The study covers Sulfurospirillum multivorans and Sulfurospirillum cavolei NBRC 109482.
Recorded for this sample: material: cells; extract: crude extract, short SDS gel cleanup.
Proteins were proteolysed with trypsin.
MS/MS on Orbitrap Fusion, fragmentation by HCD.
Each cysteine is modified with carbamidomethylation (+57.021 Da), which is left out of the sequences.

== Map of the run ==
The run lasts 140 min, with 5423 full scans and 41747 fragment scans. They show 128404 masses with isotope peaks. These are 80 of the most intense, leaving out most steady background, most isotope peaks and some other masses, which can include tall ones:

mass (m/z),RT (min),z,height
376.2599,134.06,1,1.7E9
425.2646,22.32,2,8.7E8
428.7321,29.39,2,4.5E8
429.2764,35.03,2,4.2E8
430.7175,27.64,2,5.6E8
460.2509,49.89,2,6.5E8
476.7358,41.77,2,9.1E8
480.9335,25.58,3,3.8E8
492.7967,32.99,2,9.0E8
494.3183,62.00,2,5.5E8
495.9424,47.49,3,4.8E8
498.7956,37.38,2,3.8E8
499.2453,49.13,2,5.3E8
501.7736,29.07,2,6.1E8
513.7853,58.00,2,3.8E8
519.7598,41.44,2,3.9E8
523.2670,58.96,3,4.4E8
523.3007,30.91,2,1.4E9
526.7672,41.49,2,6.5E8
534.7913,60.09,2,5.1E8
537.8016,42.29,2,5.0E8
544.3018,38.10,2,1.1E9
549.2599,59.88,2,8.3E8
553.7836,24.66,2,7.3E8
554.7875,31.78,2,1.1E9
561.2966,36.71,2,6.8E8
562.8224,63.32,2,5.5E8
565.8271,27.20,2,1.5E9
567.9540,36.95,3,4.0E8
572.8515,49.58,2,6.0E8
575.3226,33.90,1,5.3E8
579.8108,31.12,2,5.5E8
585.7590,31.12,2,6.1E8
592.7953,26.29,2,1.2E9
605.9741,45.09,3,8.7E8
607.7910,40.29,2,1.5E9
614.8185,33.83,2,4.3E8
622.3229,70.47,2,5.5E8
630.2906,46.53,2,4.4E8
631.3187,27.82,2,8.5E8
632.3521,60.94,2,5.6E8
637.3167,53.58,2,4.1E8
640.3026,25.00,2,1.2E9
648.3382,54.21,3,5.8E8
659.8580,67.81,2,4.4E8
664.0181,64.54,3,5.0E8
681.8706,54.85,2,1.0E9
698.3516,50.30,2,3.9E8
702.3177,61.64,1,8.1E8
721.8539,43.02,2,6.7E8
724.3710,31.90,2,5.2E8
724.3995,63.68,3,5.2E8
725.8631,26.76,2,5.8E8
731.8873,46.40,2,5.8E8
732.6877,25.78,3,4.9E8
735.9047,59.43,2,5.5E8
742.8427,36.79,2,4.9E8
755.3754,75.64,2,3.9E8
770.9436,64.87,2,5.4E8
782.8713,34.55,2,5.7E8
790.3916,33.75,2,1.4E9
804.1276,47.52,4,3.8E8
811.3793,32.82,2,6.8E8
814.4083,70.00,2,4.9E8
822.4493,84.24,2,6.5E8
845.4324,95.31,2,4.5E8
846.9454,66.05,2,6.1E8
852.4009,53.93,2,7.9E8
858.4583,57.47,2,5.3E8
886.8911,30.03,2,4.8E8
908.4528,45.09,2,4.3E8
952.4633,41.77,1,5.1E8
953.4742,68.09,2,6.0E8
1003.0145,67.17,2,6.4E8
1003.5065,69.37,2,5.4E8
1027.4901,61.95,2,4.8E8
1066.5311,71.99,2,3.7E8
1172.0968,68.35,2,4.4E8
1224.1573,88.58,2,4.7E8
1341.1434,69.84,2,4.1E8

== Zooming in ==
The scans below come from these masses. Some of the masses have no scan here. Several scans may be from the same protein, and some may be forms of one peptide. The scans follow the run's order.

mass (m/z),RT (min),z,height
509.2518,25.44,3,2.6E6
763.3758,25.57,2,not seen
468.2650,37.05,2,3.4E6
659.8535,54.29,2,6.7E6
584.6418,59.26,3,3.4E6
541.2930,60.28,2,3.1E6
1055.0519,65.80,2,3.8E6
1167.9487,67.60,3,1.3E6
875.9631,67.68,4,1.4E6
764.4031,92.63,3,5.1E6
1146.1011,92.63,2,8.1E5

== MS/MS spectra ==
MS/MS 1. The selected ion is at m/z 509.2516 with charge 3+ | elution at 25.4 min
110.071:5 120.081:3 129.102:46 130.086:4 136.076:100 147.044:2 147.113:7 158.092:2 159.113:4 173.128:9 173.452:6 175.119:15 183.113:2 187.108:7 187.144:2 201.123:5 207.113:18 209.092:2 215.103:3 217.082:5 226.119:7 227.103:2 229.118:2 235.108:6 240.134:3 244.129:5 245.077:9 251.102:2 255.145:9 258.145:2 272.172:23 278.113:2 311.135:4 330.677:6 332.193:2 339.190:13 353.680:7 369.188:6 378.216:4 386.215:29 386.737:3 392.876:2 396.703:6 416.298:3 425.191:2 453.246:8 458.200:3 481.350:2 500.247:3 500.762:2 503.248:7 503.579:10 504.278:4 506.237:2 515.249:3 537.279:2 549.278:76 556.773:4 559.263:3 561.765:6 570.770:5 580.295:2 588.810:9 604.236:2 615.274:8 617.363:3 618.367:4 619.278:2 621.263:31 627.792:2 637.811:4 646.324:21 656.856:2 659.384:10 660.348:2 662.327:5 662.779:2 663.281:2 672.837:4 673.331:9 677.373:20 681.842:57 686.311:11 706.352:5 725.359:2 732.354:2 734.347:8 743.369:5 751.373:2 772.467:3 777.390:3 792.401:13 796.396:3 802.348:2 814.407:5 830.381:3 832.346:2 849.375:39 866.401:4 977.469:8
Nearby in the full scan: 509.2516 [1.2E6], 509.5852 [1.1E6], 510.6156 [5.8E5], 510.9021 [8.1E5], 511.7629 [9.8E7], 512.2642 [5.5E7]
Best match: YADRDIDKYNPR
Posterior probability: 0.99
Competing matches: nothing close
From: 4-hydroxybenzoate polyprenyltransferase (ubiA, A0AA86AKY5)
Assigned peaks:
136.076 → immonium Y
158.092 → y_1-NH3+
175.119 → y_1+
201.123 → internal-DI-CO
207.113 → a_2+
229.118 → internal-DI
235.108 → b_2+
244.129 → internal-DK
255.145 → y_2-NH3+
272.172 → y_2+
278.113 → internal-YN
311.135 → b_5++
330.677 → y_5-NH3++
339.190 → y_5++
369.188 → y_3-NH3+
386.215 → y_3+
392.876 → y_9+++
396.703 → y_6++
425.191 → b_7++
453.246 → y_7++
458.200 → internal-ADRD
500.247 → internal-DRDI
503.248 → parent-H2O+++
503.579 → parent-NH3+++
506.237 → b_4+
549.278 → y_4+
561.765 → b_9-H2O++
570.770 → b_9++
580.295 → y_9-NH3++
588.810 → y_9++
604.236 → b_5-NH3+
619.278 → b_10-NH3++
621.263 → b_5+
627.792 → b_10++
637.811 → y_10-NH3++
646.324 → y_10++
660.348 → y_5-NH3+
672.837 → y_11-H2O++
673.331 → y_11-NH3++
677.373 → y_5+
681.842 → y_11++
706.352 → a_6+
734.347 → b_6+
792.401 → y_6+
832.346 → b_7-NH3+
849.375 → b_7+
977.469 → b_8+

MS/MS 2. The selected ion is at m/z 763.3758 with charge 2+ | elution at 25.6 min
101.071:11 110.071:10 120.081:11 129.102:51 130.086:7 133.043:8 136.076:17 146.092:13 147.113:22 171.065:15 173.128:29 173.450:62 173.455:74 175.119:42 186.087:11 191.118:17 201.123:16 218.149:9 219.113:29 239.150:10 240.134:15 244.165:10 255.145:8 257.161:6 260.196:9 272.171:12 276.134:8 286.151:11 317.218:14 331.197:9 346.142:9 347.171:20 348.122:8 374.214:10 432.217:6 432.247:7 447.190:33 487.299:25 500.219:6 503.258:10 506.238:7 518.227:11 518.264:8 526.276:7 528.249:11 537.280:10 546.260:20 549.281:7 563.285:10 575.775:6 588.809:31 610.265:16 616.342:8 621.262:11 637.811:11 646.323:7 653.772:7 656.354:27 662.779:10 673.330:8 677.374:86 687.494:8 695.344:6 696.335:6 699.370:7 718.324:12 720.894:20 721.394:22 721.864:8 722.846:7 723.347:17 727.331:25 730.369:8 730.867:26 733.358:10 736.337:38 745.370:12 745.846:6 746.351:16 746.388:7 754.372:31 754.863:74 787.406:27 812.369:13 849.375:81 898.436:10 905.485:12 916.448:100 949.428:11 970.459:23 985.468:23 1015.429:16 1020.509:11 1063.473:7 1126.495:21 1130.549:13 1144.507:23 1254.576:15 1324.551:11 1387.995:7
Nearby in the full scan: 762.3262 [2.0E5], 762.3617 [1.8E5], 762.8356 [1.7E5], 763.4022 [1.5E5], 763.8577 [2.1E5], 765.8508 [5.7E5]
Same neutral mass as scan 1, at another charge and at about the same time. The peaks in common include that scan's b_5+, b_7+, y_1+, y_2+, y_4+, y_5+, y_9++ and y_10++.
Best match: YADRDIDKYNPR
Posterior probability: 0.99
Competing matches: nothing close
From: 4-hydroxybenzoate polyprenyltransferase (ubiA, A0AA86AKY5)
Assigned peaks:
136.076 → immonium Y
175.119 → y_1+
255.145 → y_2-NH3+
272.171 → y_2+
503.258 → internal-KYNP
506.238 → b_4+
549.281 → y_4+
588.809 → y_9++
621.262 → b_5+
637.811 → y_10-NH3++
646.323 → y_10++
673.330 → y_11-NH3++
677.374 → y_5+
754.372 → parent-H2O++
754.863 → parent-NH3++
849.375 → b_7+
905.485 → y_7+
1020.509 → y_8+
1254.576 → b_10+

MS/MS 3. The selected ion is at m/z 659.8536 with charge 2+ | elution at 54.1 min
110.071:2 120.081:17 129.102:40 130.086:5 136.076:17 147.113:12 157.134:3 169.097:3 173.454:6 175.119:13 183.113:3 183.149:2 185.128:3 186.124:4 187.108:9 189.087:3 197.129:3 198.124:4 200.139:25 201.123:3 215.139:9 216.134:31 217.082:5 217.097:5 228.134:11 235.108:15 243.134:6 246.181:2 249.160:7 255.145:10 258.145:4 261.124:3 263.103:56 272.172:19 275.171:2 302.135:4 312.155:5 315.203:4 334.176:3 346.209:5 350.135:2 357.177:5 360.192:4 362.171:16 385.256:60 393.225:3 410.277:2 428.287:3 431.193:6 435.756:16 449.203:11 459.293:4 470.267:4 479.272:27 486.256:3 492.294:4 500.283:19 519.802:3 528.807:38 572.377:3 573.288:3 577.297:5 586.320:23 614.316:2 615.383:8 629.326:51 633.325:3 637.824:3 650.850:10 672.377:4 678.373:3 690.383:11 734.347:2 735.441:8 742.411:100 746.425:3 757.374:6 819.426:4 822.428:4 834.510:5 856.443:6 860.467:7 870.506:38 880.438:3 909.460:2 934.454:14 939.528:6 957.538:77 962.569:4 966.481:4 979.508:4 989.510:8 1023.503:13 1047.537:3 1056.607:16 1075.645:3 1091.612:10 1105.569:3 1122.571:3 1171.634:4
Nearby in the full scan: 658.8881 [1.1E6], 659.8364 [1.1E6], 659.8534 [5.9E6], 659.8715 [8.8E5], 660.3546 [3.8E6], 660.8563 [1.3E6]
Best match: unknown
A peptide near this m/z would explain some peaks: NIEQVYLLAQK, charge 2, m/z 659.87; its peaks: y_1+ 147.113, b_2+ 228.134, y_2+ 275.171, y_3+ 346.209, b_3+ 357.177, y_4+ 459.293, y_5+ 572.377, y_6+ 735.441, y_7+ 834.510, y_8+ 962.569, y_9+ 1091.612

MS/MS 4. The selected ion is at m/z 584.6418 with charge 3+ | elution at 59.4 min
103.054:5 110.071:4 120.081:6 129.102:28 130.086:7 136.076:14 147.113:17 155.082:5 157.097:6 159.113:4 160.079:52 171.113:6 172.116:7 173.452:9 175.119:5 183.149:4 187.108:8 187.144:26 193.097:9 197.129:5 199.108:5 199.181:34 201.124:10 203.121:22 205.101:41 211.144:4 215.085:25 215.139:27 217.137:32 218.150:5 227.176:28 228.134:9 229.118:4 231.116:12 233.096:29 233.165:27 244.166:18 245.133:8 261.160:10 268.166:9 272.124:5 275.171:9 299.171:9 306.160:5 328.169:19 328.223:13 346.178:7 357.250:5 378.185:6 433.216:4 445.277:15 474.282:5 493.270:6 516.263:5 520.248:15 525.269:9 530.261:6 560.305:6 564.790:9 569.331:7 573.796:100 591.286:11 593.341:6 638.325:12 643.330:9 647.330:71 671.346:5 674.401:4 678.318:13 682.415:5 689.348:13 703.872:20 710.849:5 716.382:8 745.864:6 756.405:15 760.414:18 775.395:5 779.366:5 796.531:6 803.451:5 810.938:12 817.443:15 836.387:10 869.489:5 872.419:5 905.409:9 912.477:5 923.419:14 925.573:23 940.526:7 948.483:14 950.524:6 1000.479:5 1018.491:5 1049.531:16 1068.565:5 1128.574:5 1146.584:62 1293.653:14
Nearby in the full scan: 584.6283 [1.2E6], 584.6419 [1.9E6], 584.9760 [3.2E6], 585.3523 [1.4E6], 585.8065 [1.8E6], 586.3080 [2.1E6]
Best match: MTIIFPTMKEDGLGAK
Posterior probability: 0.99
Competing matches: nothing close
From: Dinitrogenase iron-molybdenum cofactor biosynthesis domain-containing protein (SMUL_2025, A0AA86ALZ8)
Assigned peaks:
120.081 → immonium F
129.102 → y_1-H2O+
130.086 → y_1-NH3+
147.113 → y_1+
171.113 → internal-GL
187.144 → internal-TI-CO
197.129 → internal-TI-H2O
199.108 → internal-PT
199.181 → internal-II-CO
201.124 → y_2-NH3+
205.101 → a_2+
215.085 → b_2-H2O+
215.139 → internal-TI
218.150 → y_2+
227.176 → internal-II
228.134 → internal-GLG
233.096 → b_2+
233.165 → internal-IF-CO
261.160 → internal-IF
275.171 → y_3+
299.171 → internal-GLGA
328.169 → b_3-H2O+
328.223 → internal-TII
346.178 → b_3+
445.277 → y_5+
516.263 → y_10-H2O++
525.269 → y_10++
560.305 → y_6+
564.790 → y_11-H2O++
573.796 → y_11++
638.325 → y_12-H2O++
647.330 → y_12++
689.348 → y_7+
703.872 → y_13++
760.414 → y_14++
810.938 → y_15++
817.443 → y_8+
948.483 → y_9+
1049.531 → y_10+
1128.574 → y_11-H2O+
1146.584 → y_11+
1293.653 → y_12+
Looks chimeric with: MVFAPGLLSGTSASNSGR, charge 3, m/z 584.63; its peaks: y_1+ 175.119, b_2+ 231.116, b_3+ 378.185, y_4+ 433.216, y_5+ 520.248, y_6+ 591.286, y_7+ 678.318, b_7+ 716.382, y_8+ 779.366, y_9+ 836.387, y_10+ 923.419

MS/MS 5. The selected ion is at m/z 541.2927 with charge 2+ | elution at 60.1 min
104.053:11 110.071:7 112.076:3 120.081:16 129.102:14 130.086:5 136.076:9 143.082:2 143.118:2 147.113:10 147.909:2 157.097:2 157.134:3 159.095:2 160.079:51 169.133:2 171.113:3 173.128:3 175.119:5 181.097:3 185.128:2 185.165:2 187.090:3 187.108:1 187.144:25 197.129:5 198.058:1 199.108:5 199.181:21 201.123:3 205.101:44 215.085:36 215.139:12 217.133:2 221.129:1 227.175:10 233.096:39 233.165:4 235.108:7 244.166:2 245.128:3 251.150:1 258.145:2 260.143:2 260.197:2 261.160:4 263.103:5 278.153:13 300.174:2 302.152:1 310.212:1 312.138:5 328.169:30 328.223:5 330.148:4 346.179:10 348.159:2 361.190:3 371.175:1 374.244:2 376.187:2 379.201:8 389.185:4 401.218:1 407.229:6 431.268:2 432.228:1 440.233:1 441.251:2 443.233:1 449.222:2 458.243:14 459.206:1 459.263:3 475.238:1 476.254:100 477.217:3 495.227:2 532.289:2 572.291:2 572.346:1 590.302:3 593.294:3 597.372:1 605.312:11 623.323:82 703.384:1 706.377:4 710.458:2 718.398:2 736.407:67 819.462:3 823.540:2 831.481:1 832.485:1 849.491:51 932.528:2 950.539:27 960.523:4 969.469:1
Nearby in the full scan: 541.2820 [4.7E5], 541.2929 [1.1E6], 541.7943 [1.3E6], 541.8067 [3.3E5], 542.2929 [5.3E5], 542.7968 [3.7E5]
Against scan 4, this peptide measures about 670.33 Da lighter. Shared peaks include scan 4's b_2+, b_3+ and y_1+. Moved by the same mass: that scan's y_9+ to 278.153 (y_2+ here), y_10+ to 379.201 (y_3+ here), y_11+ to 476.254 (y_4+ here), y_12+ to 623.323 (y_5+ here).
Best match: MTIIFPTMK
Posterior probability: 0.99
Competing matches: nothing close
From: Dinitrogenase iron-molybdenum cofactor biosynthesis domain-containing protein (SMUL_2025, A0AA86ALZ8)
Assigned peaks:
104.053 → immonium M
120.081 → immonium F
129.102 → y_1-H2O+
130.086 → y_1-NH3+
147.113 → y_1+
171.113 → internal-PT-CO
181.097 → internal-PT-H2O
187.144 → internal-TI-CO
197.129 → internal-TI-H2O
199.108 → internal-PT
199.181 → internal-II-CO
205.101 → a_2+
215.085 → b_2-H2O+
215.139 → internal-TI
217.133 → internal-FP-CO
227.175 → internal-II
233.096 → b_2+
233.165 → internal-IF-CO
245.128 → internal-FP
260.143 → y_2-H2O+
261.160 → internal-IF
278.153 → y_2+
310.212 → internal-TII-H2O
312.138 → internal-PTM-H2O
328.169 → b_3-H2O+
328.223 → internal-TII
330.148 → internal-PTM
346.179 → b_3+
361.190 → y_3-H2O+
374.244 → internal-IIF
379.201 → y_3+
431.268 → a_4+
441.251 → b_4-H2O+
458.243 → y_4-H2O+
459.263 → b_4+
476.254 → y_4+
477.217 → internal-FPTM
532.289 → parent-H2O++
605.312 → y_5-H2O+
623.323 → y_5+
703.384 → b_6+
718.398 → y_6-H2O+
736.407 → y_6+
831.481 → y_7-H2O+
849.491 → y_7+
932.528 → y_8-H2O+
950.539 → y_8+

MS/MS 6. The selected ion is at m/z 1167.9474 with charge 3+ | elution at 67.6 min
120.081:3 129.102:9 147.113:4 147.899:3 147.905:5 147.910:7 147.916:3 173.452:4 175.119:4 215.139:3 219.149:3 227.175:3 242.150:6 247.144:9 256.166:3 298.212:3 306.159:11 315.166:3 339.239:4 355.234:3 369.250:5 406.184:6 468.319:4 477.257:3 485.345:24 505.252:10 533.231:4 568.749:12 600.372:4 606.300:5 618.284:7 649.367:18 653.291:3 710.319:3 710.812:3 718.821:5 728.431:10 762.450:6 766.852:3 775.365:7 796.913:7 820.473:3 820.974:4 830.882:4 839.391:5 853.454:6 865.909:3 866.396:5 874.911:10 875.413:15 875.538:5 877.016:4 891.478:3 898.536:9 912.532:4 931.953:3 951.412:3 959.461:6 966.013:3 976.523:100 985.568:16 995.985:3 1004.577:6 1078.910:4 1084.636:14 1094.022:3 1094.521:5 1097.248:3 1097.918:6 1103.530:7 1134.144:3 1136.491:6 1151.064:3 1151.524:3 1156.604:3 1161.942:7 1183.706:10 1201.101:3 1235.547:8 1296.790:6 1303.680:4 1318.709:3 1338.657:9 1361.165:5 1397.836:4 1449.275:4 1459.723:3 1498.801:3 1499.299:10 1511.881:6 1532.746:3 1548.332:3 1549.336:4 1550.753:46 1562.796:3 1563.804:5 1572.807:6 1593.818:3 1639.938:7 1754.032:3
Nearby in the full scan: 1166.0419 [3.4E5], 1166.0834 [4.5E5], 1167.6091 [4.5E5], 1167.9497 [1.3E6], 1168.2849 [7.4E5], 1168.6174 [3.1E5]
Best match: NPGHVTGGCANAVSNIQALGANTLVVSGIGADPLKK selected as M+1
Posterior probability: 0.90
Competing matches: nothing close
From: Dinitrogenase iron-molybdenum cofactor biosynthesis domain-containing protein (SMUL_2025, A0AA86ALZ8)
Assigned peaks:
129.102 → y_1-H2O+
147.113 → y_1+
242.150 → internal-ALG
315.166 → internal-SNI
339.239 → internal-PLK
406.184 → b_4+
468.319 → y_4-NH3+
477.257 → a_5+
485.345 → y_4+
505.252 → b_5+
533.231 → b_11++
568.749 → b_12++
600.372 → y_5+
606.300 → b_6+
618.284 → b_13++
653.291 → b_14-NH3++
718.821 → b_15++
728.431 → y_7+
766.852 → b_16-NH3++
775.365 → b_16++
820.473 → y_17++
820.974 → y_17++ M+1
830.882 → b_17-NH3++
839.391 → b_17++
865.909 → b_18-H2O++
866.396 → b_18-NH3++
874.911 → b_18++
875.413 → b_18++ M+1
877.016 → y_18++
898.536 → y_9+
912.532 → y_19++
951.412 → b_10+
985.568 → y_10+
1084.636 → y_11+
1094.022 → b_23-H2O++
1094.521 → b_23-NH3++
1097.248 → y_34+++
1136.491 → b_12+
1151.064 → b_24-NH3++
1161.942 → parent-NH3+++
1183.706 → y_12+
1296.790 → y_13+
1397.836 → y_14+
1498.801 → y_31++
1499.299 → y_31++ M+1
1511.881 → y_15+
1548.332 → y_32++
1639.938 → y_17+

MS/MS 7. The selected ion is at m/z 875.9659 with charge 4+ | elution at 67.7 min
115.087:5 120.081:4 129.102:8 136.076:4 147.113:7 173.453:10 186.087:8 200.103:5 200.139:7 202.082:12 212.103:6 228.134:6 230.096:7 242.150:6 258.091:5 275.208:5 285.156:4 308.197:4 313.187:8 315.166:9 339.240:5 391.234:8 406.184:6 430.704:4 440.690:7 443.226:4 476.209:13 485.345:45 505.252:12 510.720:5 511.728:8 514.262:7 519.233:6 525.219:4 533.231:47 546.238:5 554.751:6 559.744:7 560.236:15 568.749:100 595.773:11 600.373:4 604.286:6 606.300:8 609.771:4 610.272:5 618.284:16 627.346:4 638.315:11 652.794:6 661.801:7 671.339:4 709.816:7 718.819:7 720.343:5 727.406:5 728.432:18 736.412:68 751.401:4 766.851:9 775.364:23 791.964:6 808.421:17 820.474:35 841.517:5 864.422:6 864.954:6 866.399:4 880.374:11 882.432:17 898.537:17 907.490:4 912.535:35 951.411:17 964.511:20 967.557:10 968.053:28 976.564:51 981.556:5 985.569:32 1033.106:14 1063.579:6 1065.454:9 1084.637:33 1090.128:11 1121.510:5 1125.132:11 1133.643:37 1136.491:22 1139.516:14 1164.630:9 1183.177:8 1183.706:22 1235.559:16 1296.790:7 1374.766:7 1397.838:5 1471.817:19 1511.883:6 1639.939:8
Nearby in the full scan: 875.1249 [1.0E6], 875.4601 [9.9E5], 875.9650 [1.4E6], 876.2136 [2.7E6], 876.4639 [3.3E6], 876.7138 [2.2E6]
Best match: NPGHVTGGCANAVSNIQALGANTLVVSGIGADPLKK
Posterior probability: 0.99
Competing matches: nothing close
From: Dinitrogenase iron-molybdenum cofactor biosynthesis domain-containing protein (SMUL_2025, A0AA86ALZ8)
Assigned peaks:
129.102 → y_1-H2O+
147.113 → y_1+
186.087 → internal-AN
200.103 → internal-QA
200.139 → internal-NI-CO
202.082 → internal-SN
212.103 → b_2+
228.134 → internal-NI
242.150 → internal-IQ
275.208 → y_2+
285.156 → internal-NAV
313.187 → internal-IQA
315.166 → internal-SNI
339.240 → internal-PLK
406.184 → b_4+
440.690 → b_9++
443.226 → internal-SNIQ
476.209 → b_10++
485.345 → y_4+
505.252 → b_5+
533.231 → b_11++
559.744 → b_12-H2O++
560.236 → b_12-NH3++
568.749 → b_12++
600.373 → y_5+
606.300 → b_6+
609.771 → b_13-NH3++
610.272 → b_13-NH3++ M+1
618.284 → b_13++
652.794 → b_14-H2O++
661.801 → b_14++
709.816 → b_15-H2O++
718.819 → b_15++
720.343 → b_8+
728.432 → y_7+
766.851 → b_16-NH3++
775.364 → b_16++
791.964 → y_16++
820.474 → y_17++
841.517 → y_8+
866.399 → b_18-NH3++
880.374 → b_9+
898.537 → y_9+
912.535 → y_19++
951.411 → b_10+
967.557 → y_10-H2O+
968.053 → y_20-NH3++
976.564 → y_20++
985.569 → y_10+
1033.106 → y_21++
1065.454 → b_11+
1084.637 → y_11+
1090.128 → y_22++
1125.132 → y_23-NH3++
1133.643 → y_23++
1136.491 → b_12+
1183.177 → y_24++
1183.706 → y_12+
1235.559 → b_13+
1296.790 → y_13+
1397.838 → y_14+
1511.883 → y_15+
1639.939 → y_17+

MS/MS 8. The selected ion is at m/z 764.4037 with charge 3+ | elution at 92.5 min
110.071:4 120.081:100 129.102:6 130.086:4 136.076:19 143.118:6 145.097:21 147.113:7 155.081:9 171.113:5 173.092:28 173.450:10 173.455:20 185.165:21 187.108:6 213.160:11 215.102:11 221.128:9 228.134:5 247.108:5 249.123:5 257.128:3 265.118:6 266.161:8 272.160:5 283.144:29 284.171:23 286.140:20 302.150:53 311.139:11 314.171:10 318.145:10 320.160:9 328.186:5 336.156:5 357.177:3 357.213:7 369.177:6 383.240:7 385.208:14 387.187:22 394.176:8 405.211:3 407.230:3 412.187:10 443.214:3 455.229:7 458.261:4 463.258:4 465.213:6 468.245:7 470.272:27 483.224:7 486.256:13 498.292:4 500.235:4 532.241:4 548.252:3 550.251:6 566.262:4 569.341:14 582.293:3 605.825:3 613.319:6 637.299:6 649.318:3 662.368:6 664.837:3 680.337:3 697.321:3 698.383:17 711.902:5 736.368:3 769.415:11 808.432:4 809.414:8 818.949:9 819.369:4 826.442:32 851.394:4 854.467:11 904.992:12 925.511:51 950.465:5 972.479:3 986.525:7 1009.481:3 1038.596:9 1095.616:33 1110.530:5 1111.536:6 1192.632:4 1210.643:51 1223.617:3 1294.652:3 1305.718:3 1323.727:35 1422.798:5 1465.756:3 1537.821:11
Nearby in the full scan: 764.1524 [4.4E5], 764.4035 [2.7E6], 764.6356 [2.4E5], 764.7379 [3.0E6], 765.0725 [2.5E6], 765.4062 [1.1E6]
Best match: ATFYTAVDVIDGIVQEVSVHK
Posterior probability: 0.99
Competing matches: nothing close
From: Dinitrogenase iron-molybdenum cofactor biosynthesis domain-containing protein (SMUL_2025, A0AA86ALZ8)
Assigned peaks:
110.071 → immonium H
120.081 → immonium F
129.102 → y_1-H2O+
130.086 → y_1-NH3+
136.076 → immonium Y
143.118 → internal-AV-CO
145.097 → a_2+
147.113 → y_1+
155.081 → b_2-H2O+
171.113 → internal-AV
173.092 → b_2+
185.165 → internal-VI-CO
187.108 → internal-VS
213.160 → internal-VI
215.102 → internal-VD
221.128 → internal-TF-CO
228.134 → internal-VQ
247.108 → internal-YT-H2O
249.123 → internal-TF
265.118 → internal-YT
266.161 → y_2-H2O+
272.160 → internal-TAV
283.144 → internal-FY-CO
284.171 → y_2+
286.140 → internal-AVD
302.150 → b_3-H2O+
311.139 → internal-FY
314.171 → internal-VDV
318.145 → internal-YTA-H2O
320.160 → b_3+
328.186 → internal-DVI
336.156 → internal-YTA
357.177 → internal-VQE
383.240 → y_3+
385.208 → internal-AVDV
387.187 → internal-TAVD
394.176 → internal-TFY-H2O
405.211 → y_7-NH3++
412.187 → internal-TFY
443.214 → internal-DVID
455.229 → a_4+
463.258 → y_8++
465.213 → b_4-H2O+
470.272 → y_4+
483.224 → b_4+
566.262 → b_5-H2O+
569.341 → y_5+
605.825 → y_11++
637.299 → b_6-H2O+
662.368 → y_12++
698.383 → y_6+
711.902 → y_13++
736.368 → b_7-H2O+
769.415 → y_14++
808.432 → y_7-H2O+
809.414 → y_7-NH3+
818.949 → y_15++
826.442 → y_7+
851.394 → b_8-H2O+
854.467 → y_16++
904.992 → y_17++
925.511 → y_8+
950.465 → b_9-H2O+
986.525 → y_18++
1038.596 → y_9+
1095.616 → y_10+
1192.632 → y_11-H2O+
1210.643 → y_11+
1305.718 → y_12-H2O+
1323.727 → y_12+
1422.798 → y_13+
1465.756 → b_14+
1537.821 → y_14+

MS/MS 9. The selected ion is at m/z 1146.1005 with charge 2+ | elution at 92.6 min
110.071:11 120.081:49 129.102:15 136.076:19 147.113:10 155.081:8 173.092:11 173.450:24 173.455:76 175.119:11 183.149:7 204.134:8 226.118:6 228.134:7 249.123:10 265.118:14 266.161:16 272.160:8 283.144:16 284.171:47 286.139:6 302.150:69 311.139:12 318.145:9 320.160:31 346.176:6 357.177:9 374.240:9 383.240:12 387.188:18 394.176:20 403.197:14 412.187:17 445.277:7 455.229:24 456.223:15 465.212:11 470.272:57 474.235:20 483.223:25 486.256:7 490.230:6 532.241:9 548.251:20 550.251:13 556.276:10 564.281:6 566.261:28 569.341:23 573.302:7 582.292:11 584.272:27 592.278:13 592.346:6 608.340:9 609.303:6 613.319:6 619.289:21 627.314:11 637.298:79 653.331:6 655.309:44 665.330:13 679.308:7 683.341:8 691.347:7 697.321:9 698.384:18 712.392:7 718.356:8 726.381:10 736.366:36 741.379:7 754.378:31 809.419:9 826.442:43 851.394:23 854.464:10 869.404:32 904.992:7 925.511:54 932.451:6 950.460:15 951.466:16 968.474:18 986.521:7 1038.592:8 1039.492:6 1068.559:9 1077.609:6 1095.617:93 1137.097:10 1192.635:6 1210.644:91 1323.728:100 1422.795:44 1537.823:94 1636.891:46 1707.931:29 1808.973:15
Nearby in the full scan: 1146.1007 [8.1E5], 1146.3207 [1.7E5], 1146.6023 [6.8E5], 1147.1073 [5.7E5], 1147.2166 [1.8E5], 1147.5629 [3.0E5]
The same neutral mass as scan 8, at another charge and at about the same time. The peaks in common include that scan's y_10+, y_11+, y_12+, y_13+, y_14+, y_16++, y_17++ and y_18++.
Best match: ATFYTAVDVIDGIVQEVSVHK
Posterior probability: 0.99
Competing matches: nothing close
From: Dinitrogenase iron-molybdenum cofactor biosynthesis domain-containing protein (SMUL_2025, A0AA86ALZ8)
Assigned peaks:
110.071 → immonium H
120.081 → immonium F
129.102 → y_1-H2O+
136.076 → immonium Y
147.113 → y_1+
155.081 → b_2-H2O+
173.092 → b_2+
228.134 → internal-VQ
249.123 → internal-TF
265.118 → internal-YT
266.161 → y_2-H2O+
272.160 → internal-TAV
283.144 → internal-FY-CO
284.171 → y_2+
286.139 → internal-AVD
302.150 → b_3-H2O+
311.139 → internal-FY
320.160 → b_3+
357.177 → internal-VQE
383.240 → y_3+
387.188 → internal-TAVD
394.176 → internal-TFY-H2O
412.187 → internal-TFY
455.229 → a_4+
465.212 → b_4-H2O+
470.272 → y_4+
483.223 → b_4+
556.276 → a_5+
566.261 → b_5-H2O+
569.341 → y_5+
584.272 → b_5+
627.314 → a_6+
637.298 → b_6-H2O+
655.309 → b_6+
698.384 → y_6+
726.381 → a_7+
736.366 → b_7-H2O+
754.378 → b_7+
809.419 → y_7-NH3+
826.442 → y_7+
851.394 → b_8-H2O+
854.464 → y_16++
869.404 → b_8+
904.992 → y_17++
925.511 → y_8+
950.460 → b_9-H2O+
951.466 → b_9-H2O+ M+1
968.474 → b_9+
986.521 → y_18++
1038.592 → y_9+
1077.609 → y_10-H2O+
1095.617 → y_10+
1137.097 → parent-H2O++
1192.635 → y_11-H2O+
1210.644 → y_11+
1323.728 → y_12+
1422.795 → y_13+
1537.823 → y_14+
1636.891 → y_15+
1707.931 → y_16+
1808.973 → y_17+

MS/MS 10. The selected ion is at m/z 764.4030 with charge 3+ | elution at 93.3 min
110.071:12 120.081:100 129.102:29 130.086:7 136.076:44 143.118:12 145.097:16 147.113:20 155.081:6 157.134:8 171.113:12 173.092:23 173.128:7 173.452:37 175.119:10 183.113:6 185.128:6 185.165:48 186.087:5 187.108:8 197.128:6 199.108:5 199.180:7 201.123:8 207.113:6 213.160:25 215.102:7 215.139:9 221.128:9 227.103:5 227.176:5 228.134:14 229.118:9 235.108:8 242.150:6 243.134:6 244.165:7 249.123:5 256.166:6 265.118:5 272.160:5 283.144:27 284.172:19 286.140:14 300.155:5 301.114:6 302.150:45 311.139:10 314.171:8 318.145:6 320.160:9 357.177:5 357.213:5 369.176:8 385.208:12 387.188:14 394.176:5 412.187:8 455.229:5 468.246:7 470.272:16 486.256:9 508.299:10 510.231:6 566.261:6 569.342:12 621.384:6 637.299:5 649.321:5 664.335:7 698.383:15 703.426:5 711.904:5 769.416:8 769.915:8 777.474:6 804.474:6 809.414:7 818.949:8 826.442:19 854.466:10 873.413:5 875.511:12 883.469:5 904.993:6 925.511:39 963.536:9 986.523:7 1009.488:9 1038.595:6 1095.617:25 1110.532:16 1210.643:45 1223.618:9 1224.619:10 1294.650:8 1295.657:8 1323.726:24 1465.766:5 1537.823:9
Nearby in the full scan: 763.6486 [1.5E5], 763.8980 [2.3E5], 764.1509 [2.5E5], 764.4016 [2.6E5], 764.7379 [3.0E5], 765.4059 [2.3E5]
The same neutral mass as scan 9, at another charge. Shared peaks include that scan's y_9+, y_10+, y_11+, y_12+, y_14+, y_16++, y_17++ and y_18++.
Best match: ATFYTAVDVIDGIVQEVSVHK
Posterior probability: 0.99
Competing matches: nothing close
From: Dinitrogenase iron-molybdenum cofactor biosynthesis domain-containing protein (SMUL_2025, A0AA86ALZ8)
Assigned peaks:
110.071 → immonium H
120.081 → immonium F
129.102 → y_1-H2O+
130.086 → y_1-NH3+
136.076 → immonium Y
143.118 → internal-AV-CO
145.097 → a_2+
147.113 → y_1+
155.081 → b_2-H2O+
171.113 → internal-AV
173.092 → b_2+
185.165 → internal-VI-CO
187.108 → internal-VS
201.123 → internal-ID-CO
213.160 → internal-VI
215.102 → internal-VD
221.128 → internal-TF-CO
228.134 → internal-VQ
229.118 → internal-ID
249.123 → internal-TF
265.118 → internal-YT
272.160 → internal-TAV
283.144 → internal-FY-CO
284.172 → y_2+
286.140 → internal-AVD
302.150 → b_3-H2O+
311.139 → internal-FY
314.171 → internal-VDV
320.160 → b_3+
357.177 → internal-VQE
385.208 → internal-AVDV
387.188 → internal-TAVD
394.176 → internal-TFY-H2O
412.187 → internal-TFY
470.272 → y_4+
566.261 → b_5-H2O+
569.342 → y_5+
637.299 → b_6-H2O+
698.383 → y_6+
711.904 → y_13++
769.416 → y_14++
769.915 → y_14++ M+1
809.414 → y_7-NH3+
818.949 → y_15++
826.442 → y_7+
854.466 → y_16++
904.993 → y_17++
925.511 → y_8+
986.523 → y_18++
1038.595 → y_9+
1095.617 → y_10+
1210.643 → y_11+
1323.726 → y_12+
1465.766 → b_14+
1537.823 → y_14+

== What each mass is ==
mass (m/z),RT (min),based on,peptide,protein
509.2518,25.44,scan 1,YADRDIDKYNPR,ubiA
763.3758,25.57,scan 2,YADRDIDKYNPR,ubiA
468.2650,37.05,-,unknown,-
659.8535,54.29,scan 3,unknown,-
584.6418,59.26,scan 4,MTIIFPTMKEDGLGAK,Dinitrogenase iron-molybdenum cofactor biosynthesis domain-containing protein (A0AA86ALZ8)
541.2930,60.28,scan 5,MTIIFPTMK,Dinitrogenase iron-molybdenum cofactor biosynthesis domain-containing protein (A0AA86ALZ8)
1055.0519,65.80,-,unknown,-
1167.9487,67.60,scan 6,NPGHVTGGCANAVSNIQALGANTLVVSGIGADPLKK selected as M+1,Dinitrogenase iron-molybdenum cofactor biosynthesis domain-containing protein (A0AA86ALZ8)
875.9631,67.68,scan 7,NPGHVTGGCANAVSNIQALGANTLVVSGIGADPLKK,Dinitrogenase iron-molybdenum cofactor biosynthesis domain-containing protein (A0AA86ALZ8)
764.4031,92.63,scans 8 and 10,ATFYTAVDVIDGIVQEVSVHK,Dinitrogenase iron-molybdenum cofactor biosynthesis domain-containing protein (A0AA86ALZ8)
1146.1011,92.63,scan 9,ATFYTAVDVIDGIVQEVSVHK,Dinitrogenase iron-molybdenum cofactor biosynthesis domain-containing protein (A0AA86ALZ8)

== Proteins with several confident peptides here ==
- Scans 4, 5, 6, 7, 8, 9 and 10: 4 peptides of Dinitrogenase iron-molybdenum cofactor biosynthesis domain-containing protein (SMUL_2025, A0AA86ALZ8). These scans cover residues 1-16 and 24-80 of its 122 residues.